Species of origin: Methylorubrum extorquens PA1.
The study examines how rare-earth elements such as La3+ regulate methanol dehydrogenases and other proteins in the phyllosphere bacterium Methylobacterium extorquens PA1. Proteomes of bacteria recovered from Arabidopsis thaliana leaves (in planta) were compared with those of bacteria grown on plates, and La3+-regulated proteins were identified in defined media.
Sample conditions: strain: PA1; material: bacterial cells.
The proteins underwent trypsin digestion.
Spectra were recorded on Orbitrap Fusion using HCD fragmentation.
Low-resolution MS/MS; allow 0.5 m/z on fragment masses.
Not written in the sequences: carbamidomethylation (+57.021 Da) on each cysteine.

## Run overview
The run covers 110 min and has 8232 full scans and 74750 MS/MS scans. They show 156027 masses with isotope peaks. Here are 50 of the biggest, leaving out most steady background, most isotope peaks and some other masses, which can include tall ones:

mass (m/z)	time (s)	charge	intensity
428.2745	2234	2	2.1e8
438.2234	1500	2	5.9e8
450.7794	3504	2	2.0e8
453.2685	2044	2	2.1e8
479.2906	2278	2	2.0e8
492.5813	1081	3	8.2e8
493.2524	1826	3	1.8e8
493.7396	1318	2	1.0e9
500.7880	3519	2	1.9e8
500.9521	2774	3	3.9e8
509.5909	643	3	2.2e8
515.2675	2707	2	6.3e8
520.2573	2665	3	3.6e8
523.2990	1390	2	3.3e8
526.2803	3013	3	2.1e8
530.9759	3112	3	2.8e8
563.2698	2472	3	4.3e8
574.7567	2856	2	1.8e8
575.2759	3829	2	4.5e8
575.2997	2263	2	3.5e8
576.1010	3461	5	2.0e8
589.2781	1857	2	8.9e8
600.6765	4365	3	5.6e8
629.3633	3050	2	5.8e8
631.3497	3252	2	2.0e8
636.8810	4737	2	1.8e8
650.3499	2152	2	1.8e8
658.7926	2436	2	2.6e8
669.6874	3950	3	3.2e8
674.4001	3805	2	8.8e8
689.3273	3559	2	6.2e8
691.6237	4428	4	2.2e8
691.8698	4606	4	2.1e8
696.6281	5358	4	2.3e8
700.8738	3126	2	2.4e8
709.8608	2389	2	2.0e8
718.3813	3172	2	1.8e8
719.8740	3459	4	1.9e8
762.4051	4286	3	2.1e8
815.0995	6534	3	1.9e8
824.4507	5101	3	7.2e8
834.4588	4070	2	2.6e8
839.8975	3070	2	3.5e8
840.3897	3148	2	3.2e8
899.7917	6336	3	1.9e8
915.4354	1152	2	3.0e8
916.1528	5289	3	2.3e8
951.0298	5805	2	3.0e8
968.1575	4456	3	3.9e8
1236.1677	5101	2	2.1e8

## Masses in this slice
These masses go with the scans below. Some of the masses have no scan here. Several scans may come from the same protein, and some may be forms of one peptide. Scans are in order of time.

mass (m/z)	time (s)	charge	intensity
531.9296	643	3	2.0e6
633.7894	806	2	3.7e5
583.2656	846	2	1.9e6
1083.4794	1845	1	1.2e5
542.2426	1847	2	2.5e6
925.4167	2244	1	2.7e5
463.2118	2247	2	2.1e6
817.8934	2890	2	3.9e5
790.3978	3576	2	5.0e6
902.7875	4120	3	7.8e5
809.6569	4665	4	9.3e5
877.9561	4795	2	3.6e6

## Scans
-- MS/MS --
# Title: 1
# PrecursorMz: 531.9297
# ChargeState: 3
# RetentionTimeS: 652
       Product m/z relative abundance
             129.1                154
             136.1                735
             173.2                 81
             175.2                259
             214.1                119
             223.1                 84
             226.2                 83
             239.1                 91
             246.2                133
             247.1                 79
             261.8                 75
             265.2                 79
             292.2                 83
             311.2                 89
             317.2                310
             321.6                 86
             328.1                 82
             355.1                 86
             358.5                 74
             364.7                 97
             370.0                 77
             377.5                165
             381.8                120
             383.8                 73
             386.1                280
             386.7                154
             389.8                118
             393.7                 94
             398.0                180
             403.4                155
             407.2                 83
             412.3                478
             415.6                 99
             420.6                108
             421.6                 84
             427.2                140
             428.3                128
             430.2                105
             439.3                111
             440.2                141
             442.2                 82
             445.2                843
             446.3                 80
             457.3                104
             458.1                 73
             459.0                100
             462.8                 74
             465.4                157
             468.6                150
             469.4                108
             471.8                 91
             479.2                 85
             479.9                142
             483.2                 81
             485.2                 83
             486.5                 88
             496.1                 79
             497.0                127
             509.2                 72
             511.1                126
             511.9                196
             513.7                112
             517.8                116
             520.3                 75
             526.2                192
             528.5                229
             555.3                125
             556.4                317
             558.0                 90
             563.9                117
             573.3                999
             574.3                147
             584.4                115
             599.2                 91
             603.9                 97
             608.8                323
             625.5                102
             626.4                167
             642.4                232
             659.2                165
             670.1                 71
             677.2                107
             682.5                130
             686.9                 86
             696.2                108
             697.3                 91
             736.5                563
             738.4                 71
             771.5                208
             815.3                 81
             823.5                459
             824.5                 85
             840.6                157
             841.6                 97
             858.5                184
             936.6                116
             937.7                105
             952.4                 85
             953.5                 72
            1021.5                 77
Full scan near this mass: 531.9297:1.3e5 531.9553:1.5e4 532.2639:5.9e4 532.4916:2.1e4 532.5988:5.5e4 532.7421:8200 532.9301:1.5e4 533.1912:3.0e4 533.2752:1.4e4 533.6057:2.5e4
Ranking: {"RK[Carbamyl]EANESYQQAAR": "75%", "[Carbamyl]-RKEANESYQQAAR": "15%"}
Positional isomers that this scan does not fully resolve.
Assignments, assuming the first: {"129.1": "a1", "136.1": "imm Y", "175.2": "y1", "246.2": "y2", "311.2": "b2-17", "317.2": "y3", "412.3": "y7^2", "439.3": "b3-18", "445.2": "y4", "446.3": "y4+i", "457.3": "b3", "526.2": "precursor-18^3", "528.5": "b4", "556.4": "y5-17", "573.3": "y5", "574.3": "y5+i", "642.4": "b5", "736.5": "y6", "771.5": "b6", "823.5": "y7", "824.5": "y7+i", "858.5": "b7", "952.4": "y8", "1021.5": "b8"}

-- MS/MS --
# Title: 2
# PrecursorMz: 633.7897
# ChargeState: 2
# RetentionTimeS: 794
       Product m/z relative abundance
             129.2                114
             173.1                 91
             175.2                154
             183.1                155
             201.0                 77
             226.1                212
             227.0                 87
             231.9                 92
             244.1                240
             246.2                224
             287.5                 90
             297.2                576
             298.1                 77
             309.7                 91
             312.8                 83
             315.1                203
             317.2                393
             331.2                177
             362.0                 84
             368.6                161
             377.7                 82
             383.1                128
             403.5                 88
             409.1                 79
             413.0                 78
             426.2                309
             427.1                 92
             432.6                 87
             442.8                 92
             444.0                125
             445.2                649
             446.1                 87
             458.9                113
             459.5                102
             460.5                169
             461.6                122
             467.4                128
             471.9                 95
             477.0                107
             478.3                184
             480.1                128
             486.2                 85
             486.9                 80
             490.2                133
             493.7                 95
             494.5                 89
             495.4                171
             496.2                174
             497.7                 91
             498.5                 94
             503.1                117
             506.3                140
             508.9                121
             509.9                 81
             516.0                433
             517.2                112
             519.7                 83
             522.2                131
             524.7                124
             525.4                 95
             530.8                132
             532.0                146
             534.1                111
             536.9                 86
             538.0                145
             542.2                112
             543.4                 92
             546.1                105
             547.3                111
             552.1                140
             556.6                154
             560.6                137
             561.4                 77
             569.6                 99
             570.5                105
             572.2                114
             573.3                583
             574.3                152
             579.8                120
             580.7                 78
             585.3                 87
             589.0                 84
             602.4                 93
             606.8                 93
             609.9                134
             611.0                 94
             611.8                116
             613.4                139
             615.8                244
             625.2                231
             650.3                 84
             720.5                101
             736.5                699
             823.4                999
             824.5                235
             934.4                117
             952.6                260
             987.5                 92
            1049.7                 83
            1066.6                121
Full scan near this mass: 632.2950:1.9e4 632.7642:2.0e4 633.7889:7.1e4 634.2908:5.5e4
Ranking: {"EANESYQQAAR": "99%"}
Assignments: {"173.1": "a2", "175.2": "y1", "183.1": "b2-18", "201.0": "b2", "246.2": "y2", "297.2": "b3-18", "315.1": "b3", "317.2": "y3", "426.2": "b4-18", "445.2": "y4", "446.1": "y4+i", "573.3": "y5", "574.3": "y5+i", "736.5": "y6", "823.4": "y7", "824.5": "y7+i", "934.4": "y8-18", "1066.6": "y9"}

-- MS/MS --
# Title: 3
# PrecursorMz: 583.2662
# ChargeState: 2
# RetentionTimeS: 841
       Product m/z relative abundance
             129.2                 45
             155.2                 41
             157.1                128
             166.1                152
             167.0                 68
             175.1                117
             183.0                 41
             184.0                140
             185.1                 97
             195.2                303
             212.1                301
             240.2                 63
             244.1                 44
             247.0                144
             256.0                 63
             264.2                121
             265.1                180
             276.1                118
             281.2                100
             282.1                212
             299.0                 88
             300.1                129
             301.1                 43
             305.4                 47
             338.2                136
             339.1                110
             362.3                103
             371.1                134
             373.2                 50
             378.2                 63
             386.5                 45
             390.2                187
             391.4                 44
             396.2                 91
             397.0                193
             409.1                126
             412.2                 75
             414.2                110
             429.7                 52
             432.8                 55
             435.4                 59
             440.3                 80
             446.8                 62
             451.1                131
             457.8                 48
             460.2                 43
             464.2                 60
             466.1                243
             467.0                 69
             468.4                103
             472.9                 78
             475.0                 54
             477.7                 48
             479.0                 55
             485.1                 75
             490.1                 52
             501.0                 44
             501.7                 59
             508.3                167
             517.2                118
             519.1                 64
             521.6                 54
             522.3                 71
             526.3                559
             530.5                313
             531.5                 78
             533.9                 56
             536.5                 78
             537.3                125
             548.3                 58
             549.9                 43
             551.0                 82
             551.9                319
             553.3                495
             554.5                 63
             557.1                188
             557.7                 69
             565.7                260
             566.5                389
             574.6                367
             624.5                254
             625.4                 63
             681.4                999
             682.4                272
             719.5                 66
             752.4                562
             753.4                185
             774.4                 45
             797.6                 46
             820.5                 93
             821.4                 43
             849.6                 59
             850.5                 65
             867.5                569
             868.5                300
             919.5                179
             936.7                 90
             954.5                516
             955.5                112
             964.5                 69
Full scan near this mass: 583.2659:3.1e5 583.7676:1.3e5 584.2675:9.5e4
Ranking: {"NPSDAGAYNTR": "99%"}
Assignments: {"157.1": "y1-18", "175.1": "y1", "195.2": "b2-17", "212.1": "b2", "276.1": "y2", "281.2": "b3-18", "282.1": "b3-17", "373.2": "y3-17", "390.2": "y3", "396.2": "b4-18", "414.2": "b4", "477.7": "y9^2", "485.1": "b5", "526.3": "y10^2", "553.3": "y4", "574.6": "precursor-18^2", "624.5": "y5", "625.4": "y5+i", "681.4": "y6", "682.4": "y6+i", "752.4": "y7", "753.4": "y7+i", "850.5": "y8-17", "867.5": "y8", "868.5": "y8+i", "954.5": "y9", "955.5": "y9+i"}

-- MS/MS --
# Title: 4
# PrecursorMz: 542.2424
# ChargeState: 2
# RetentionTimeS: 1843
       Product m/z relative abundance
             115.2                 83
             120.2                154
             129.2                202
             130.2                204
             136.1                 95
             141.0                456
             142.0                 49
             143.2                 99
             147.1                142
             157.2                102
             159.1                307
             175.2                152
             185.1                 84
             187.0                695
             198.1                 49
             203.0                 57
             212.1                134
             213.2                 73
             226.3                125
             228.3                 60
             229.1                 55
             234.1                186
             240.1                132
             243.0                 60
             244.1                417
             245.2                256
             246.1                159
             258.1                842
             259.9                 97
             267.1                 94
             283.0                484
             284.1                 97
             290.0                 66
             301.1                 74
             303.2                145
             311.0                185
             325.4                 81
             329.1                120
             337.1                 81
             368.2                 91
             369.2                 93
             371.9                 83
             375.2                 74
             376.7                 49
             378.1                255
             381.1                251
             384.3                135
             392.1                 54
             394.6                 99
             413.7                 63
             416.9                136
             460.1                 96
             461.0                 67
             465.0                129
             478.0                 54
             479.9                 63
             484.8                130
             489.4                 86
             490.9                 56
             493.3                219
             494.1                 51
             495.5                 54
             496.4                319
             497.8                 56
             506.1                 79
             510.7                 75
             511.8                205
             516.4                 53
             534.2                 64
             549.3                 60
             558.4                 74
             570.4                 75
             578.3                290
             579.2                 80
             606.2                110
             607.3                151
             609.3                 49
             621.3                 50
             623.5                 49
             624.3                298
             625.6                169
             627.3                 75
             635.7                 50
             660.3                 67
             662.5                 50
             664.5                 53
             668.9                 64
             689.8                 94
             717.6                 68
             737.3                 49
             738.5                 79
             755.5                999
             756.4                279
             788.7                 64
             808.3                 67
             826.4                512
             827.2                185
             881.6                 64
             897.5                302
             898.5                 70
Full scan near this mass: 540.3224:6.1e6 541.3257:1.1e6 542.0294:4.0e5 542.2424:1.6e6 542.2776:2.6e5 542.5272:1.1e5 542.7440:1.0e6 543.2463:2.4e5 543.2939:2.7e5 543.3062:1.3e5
Ranking: {"ADAAMQDFSK": "99%"}
Assignments: {"120.2": "imm F", "147.1": "y1", "159.1": "a2", "187.0": "b2", "234.1": "y2", "240.1": "b3-18", "258.1": "b3", "301.1": "a4", "329.1": "b4", "378.1": "y6^2", "381.1": "y3", "460.1": "b5", "496.4": "y4", "606.2": "y5-18", "624.3": "y5", "737.3": "y6-18", "755.5": "y6", "756.4": "y6+i", "808.3": "y7-18", "826.4": "y7", "827.2": "y7+i", "897.5": "y8", "898.5": "y8+i"}

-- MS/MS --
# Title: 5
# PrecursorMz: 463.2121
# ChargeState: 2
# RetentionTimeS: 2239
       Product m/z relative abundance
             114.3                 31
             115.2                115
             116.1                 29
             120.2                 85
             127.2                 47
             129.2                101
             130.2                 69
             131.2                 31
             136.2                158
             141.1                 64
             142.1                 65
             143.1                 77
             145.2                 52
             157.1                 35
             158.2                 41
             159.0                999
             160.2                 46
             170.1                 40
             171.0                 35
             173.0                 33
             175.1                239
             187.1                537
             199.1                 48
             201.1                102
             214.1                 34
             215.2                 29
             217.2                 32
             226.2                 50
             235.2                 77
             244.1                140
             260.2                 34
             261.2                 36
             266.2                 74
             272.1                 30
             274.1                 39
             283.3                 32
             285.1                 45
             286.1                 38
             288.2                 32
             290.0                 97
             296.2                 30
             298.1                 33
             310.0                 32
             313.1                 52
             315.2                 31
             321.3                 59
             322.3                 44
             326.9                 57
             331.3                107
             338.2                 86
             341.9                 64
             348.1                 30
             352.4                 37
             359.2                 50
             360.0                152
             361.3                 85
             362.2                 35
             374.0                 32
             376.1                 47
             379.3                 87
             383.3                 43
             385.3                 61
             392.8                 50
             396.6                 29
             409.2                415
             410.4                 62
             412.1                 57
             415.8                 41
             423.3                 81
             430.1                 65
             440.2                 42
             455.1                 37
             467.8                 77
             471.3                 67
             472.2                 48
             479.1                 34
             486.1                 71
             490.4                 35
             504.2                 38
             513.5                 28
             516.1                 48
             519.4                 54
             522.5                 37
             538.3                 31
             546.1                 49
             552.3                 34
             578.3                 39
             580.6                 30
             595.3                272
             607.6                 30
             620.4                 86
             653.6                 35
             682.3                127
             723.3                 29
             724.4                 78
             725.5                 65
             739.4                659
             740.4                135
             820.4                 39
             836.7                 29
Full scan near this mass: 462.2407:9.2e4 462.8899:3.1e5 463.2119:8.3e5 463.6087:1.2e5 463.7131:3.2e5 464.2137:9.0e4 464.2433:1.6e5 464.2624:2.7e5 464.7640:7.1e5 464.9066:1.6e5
Ranking: {"DAGSWAYR": "99%"}
Assignments: {"136.2": "imm Y", "175.1": "y1", "187.1": "b2", "244.1": "b3", "331.3": "b4", "338.2": "y2", "361.3": "y6-18^2", "409.2": "y3", "410.4": "y3+i", "578.3": "y4-17", "595.3": "y4", "682.3": "y5", "739.4": "y6", "740.4": "y6+i"}

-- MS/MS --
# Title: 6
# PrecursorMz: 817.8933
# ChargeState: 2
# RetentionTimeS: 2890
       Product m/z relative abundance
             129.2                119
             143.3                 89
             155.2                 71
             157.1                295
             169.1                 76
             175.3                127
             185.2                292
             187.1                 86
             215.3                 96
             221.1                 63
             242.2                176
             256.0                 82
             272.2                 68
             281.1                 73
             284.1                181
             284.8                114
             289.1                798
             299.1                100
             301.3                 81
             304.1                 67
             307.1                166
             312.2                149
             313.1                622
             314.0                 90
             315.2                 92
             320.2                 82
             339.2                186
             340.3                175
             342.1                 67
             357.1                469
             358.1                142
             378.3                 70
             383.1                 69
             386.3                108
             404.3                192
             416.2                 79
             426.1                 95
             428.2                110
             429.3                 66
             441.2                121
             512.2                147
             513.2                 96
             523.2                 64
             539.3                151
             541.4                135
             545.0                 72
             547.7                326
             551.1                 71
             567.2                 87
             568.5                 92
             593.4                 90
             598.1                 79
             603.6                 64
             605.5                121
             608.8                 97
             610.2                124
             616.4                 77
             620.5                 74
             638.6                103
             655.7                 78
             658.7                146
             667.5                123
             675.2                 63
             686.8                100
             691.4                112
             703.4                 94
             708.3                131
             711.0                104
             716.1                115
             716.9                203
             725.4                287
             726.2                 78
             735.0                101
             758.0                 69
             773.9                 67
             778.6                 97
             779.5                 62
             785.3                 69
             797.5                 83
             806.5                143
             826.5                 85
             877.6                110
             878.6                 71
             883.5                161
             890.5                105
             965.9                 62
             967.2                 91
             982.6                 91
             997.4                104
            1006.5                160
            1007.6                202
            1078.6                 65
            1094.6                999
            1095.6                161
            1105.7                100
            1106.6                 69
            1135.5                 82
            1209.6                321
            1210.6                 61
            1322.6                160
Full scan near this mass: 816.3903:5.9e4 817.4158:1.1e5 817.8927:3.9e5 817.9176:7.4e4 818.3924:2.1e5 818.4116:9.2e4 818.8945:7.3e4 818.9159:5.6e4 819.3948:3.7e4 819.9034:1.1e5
Ranking: {"AIQLDPNSASAYN[Deamidated]NR": "98%"}
Assignments: {"157.1": "y1-18 or a2", "175.3": "y1", "185.2": "b2", "272.2": "y2-17", "289.1": "y2", "313.1": "b3", "386.3": "y3-18", "404.3": "y3", "523.2": "b5-18", "541.4": "b5", "547.7": "y10^2", "567.2": "y4", "605.5": "y11^2", "620.5": "b6-18", "638.6": "b6", "708.3": "y6-17", "725.4": "y6", "726.2": "y6+i", "883.5": "y8", "997.4": "y9", "1094.6": "y10", "1095.6": "y10+i", "1209.6": "y11", "1210.6": "y11+i", "1322.6": "y12"}

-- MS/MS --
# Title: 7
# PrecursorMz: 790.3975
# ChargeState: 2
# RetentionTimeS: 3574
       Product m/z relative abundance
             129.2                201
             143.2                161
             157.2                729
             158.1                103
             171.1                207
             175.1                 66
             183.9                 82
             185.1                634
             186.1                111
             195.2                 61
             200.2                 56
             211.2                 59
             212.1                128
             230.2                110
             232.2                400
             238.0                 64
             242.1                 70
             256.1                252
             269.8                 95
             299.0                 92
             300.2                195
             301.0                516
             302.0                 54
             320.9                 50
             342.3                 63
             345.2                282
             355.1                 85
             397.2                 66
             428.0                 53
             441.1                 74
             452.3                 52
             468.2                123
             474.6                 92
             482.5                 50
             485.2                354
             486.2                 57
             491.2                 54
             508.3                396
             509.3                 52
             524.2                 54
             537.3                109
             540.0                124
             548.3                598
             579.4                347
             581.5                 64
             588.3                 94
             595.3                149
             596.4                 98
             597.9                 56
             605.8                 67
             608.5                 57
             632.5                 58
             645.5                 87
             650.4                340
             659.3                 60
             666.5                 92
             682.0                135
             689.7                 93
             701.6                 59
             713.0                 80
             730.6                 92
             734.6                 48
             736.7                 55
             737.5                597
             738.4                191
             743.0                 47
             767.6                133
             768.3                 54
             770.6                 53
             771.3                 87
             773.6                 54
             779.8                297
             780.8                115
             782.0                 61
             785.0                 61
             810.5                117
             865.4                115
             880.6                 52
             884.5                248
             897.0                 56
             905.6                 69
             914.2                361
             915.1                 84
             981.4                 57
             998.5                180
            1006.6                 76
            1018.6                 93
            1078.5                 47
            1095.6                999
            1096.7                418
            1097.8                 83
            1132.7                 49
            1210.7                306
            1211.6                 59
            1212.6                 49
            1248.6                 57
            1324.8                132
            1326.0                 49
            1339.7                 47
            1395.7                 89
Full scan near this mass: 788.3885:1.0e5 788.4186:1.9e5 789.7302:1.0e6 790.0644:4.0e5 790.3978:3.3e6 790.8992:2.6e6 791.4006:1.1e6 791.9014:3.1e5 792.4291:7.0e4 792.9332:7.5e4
Ranking: {"AIANDPNFSAAYIGR": "99%"}
Assignments: {"157.2": "a2", "175.1": "y1", "185.1": "b2", "232.2": "y2", "256.1": "b3", "342.3": "a4", "345.2": "y3", "468.2": "b5-17", "485.2": "b5", "486.2": "b5+i", "508.3": "y4", "509.3": "y4+i", "548.3": "y10^2", "579.4": "y5", "605.8": "y11^2", "632.5": "y6-18", "650.4": "y6", "737.5": "y7", "738.4": "y7+i", "884.5": "y8", "998.5": "y9", "1078.5": "y10-17", "1095.6": "y10", "1096.7": "y10+i", "1210.7": "y11", "1211.6": "y11+i", "1324.8": "y12", "1395.7": "y13"}

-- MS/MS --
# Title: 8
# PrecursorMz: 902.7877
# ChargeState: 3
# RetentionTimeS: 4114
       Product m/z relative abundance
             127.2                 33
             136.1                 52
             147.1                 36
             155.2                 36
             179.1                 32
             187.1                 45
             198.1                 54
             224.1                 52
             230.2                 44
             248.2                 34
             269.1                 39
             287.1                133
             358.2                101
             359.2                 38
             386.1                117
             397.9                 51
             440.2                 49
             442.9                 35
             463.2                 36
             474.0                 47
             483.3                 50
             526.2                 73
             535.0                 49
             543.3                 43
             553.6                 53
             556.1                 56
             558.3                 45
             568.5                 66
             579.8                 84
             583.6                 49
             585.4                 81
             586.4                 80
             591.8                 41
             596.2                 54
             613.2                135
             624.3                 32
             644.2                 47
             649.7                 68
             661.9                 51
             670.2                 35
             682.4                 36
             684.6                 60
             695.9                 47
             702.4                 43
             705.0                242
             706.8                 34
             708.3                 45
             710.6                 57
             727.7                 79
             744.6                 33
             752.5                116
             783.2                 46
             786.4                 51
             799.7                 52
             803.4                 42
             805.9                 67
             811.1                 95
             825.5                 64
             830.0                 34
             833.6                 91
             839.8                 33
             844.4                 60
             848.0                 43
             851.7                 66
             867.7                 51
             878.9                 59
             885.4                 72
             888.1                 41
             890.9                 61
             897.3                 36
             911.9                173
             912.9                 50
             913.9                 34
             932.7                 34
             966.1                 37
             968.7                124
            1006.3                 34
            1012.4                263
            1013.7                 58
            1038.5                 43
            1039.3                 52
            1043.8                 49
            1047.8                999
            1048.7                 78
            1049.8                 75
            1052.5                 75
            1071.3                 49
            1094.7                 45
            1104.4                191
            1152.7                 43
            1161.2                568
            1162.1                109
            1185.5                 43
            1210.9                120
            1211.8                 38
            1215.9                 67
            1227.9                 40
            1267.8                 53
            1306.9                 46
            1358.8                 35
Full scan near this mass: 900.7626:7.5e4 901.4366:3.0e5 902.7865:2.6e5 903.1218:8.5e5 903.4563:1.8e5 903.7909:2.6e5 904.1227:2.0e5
Ranking: {"ATNVNIASLSDVISRNPSDAGAYNTR": "99%"}
Assignments: {"136.1": "imm Y", "269.1": "b3-18", "287.1": "b3", "358.2": "a4", "386.1": "b4", "585.4": "a6", "613.2": "b6", "624.3": "y5", "705.0": "y13^2", "752.5": "y7", "811.1": "y15^2", "968.7": "y18^2", "1012.4": "y19^2", "1047.8": "y20^2", "1104.4": "y21^2", "1161.2": "y22^2", "1185.5": "b12", "1210.9": "y23^2"}

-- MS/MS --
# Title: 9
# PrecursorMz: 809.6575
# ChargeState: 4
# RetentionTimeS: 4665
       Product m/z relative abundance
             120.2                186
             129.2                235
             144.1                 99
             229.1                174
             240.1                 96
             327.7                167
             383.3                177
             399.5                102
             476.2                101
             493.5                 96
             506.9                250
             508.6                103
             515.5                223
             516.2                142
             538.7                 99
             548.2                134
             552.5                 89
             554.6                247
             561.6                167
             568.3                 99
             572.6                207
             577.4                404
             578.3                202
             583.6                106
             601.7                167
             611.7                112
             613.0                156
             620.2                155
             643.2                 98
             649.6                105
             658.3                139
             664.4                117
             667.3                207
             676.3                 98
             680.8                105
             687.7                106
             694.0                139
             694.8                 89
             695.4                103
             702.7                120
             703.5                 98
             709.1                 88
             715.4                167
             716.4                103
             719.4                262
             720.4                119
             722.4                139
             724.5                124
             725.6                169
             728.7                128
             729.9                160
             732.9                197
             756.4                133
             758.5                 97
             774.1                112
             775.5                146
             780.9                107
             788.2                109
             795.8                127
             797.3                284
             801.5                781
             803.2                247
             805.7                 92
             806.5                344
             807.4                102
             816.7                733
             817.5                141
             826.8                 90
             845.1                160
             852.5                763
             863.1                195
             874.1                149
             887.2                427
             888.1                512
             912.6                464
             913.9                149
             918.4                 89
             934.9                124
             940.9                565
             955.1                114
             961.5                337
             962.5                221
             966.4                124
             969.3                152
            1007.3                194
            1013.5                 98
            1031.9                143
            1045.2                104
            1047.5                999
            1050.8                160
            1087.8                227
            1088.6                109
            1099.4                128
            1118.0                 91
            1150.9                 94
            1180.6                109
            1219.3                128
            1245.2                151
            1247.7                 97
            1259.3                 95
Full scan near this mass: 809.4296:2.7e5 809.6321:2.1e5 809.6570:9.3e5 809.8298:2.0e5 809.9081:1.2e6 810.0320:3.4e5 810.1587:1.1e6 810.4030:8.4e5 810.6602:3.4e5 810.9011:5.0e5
Ranking: {"[Gln->pyro-Glu]-QKQNHNPEAIGDFAAAIDRNPFVAAPYAAR": "99%"}
Assignments: {"120.2": "imm F", "240.1": "b2", "572.6": "b10^2", "577.4": "y5", "578.3": "y5+i", "719.4": "y7", "720.4": "y7+i", "803.2": "b15^2 or y23^3", "816.7": "y15^2", "887.2": "b25^3 or y17^2", "961.5": "y18^2", "1013.5": "b9-17", "1047.5": "y20^2", "1087.8": "b20^2", "1259.3": "b23^2"}

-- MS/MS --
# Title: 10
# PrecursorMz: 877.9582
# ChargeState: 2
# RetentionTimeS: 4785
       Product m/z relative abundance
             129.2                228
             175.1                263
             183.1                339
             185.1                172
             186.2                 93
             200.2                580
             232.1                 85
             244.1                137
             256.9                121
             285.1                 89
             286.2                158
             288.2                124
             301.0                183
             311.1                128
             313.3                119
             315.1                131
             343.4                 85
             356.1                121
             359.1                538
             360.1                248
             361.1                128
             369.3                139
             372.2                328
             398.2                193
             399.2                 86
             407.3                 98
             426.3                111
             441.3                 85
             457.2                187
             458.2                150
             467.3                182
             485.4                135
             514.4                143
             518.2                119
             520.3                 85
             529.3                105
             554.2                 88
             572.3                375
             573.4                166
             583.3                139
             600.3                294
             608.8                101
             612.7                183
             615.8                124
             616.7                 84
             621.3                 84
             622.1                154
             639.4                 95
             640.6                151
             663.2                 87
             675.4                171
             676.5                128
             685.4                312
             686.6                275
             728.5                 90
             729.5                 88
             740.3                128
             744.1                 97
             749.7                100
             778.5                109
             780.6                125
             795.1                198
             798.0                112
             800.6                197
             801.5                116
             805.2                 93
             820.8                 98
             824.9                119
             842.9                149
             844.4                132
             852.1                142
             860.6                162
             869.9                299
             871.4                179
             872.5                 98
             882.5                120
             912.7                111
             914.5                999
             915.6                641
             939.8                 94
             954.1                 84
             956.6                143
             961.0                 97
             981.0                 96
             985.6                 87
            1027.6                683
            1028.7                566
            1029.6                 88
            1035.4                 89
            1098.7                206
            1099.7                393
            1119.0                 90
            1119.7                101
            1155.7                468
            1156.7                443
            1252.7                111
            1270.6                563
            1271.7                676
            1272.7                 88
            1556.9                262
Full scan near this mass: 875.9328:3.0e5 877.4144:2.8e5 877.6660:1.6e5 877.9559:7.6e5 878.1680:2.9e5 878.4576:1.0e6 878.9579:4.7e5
Ranking: {"AQGDLDGALNDLNVAIR": "99%"}
Assignments: {"175.1": "y1", "183.1": "b2-17", "200.2": "b2", "288.2": "y2", "359.1": "y3", "372.2": "b4", "441.3": "y4-17", "457.2": "a5", "467.3": "b5-18", "514.4": "y9^2", "572.3": "y5", "573.4": "y5+i", "583.3": "b6-17", "600.3": "b6", "685.4": "y6", "778.5": "y15^2", "800.6": "y7", "801.5": "y7+i", "914.5": "y8", "915.6": "y8+i", "1027.6": "y9", "1028.7": "y9+i", "1098.7": "y10", "1155.7": "y11", "1270.6": "y12"}

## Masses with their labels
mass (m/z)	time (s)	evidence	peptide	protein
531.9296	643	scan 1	RK[Carbamyl]EANESYQQAAR (site uncertain)	Tetratricopeptide repeat protein (A0AAX3WKN8)
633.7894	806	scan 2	EANESYQQAAR	Tetratricopeptide repeat protein (A0AAX3WKN8)
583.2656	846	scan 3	NPSDAGAYNTR	Tetratricopeptide repeat protein (A0AAX3WKN8)
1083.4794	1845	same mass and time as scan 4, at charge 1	ADAAMQDFSK	Tetratricopeptide repeat protein (A0AAX3WKN8)
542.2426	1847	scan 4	ADAAMQDFSK	Tetratricopeptide repeat protein (A0AAX3WKN8)
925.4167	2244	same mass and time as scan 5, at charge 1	DAGSWAYR	Tetratricopeptide repeat protein (A0AAX3WKN8)
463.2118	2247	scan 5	DAGSWAYR	Tetratricopeptide repeat protein (A0AAX3WKN8)
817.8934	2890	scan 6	AIQLDPNSASAYN[Deamidated]NR	Tetratricopeptide repeat protein (A0AAX3WKN8)
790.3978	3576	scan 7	AIANDPNFSAAYIGR	Tetratricopeptide repeat protein (A0AAX3WKN8)
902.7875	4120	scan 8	ATNVNIASLSDVISRNPSDAGAYNTR	Tetratricopeptide repeat protein (A0AAX3WKN8)
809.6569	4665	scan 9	[Gln->pyro-Glu]-QKQNHNPEAIGDFAAAIDRNPFVAAPYAAR	Tetratricopeptide repeat protein (A0AAX3WKN8)
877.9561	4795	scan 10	AQGDLDGALNDLNVAIR	Tetratricopeptide repeat protein (A0AAX3WKN8)

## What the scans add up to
- Scans 1, 2, 3, 4, 5, 6, 7, 8, 9 and 10: 10 peptides of Tetratricopeptide repeat protein (KEC54_11290, A0AAX3WKN8, Methylorubrum extorquens). These scans cover residues 49-74, 94-108, 118-142, 148-164, 181-210, 237-244 and 254-266 of its 286 residues.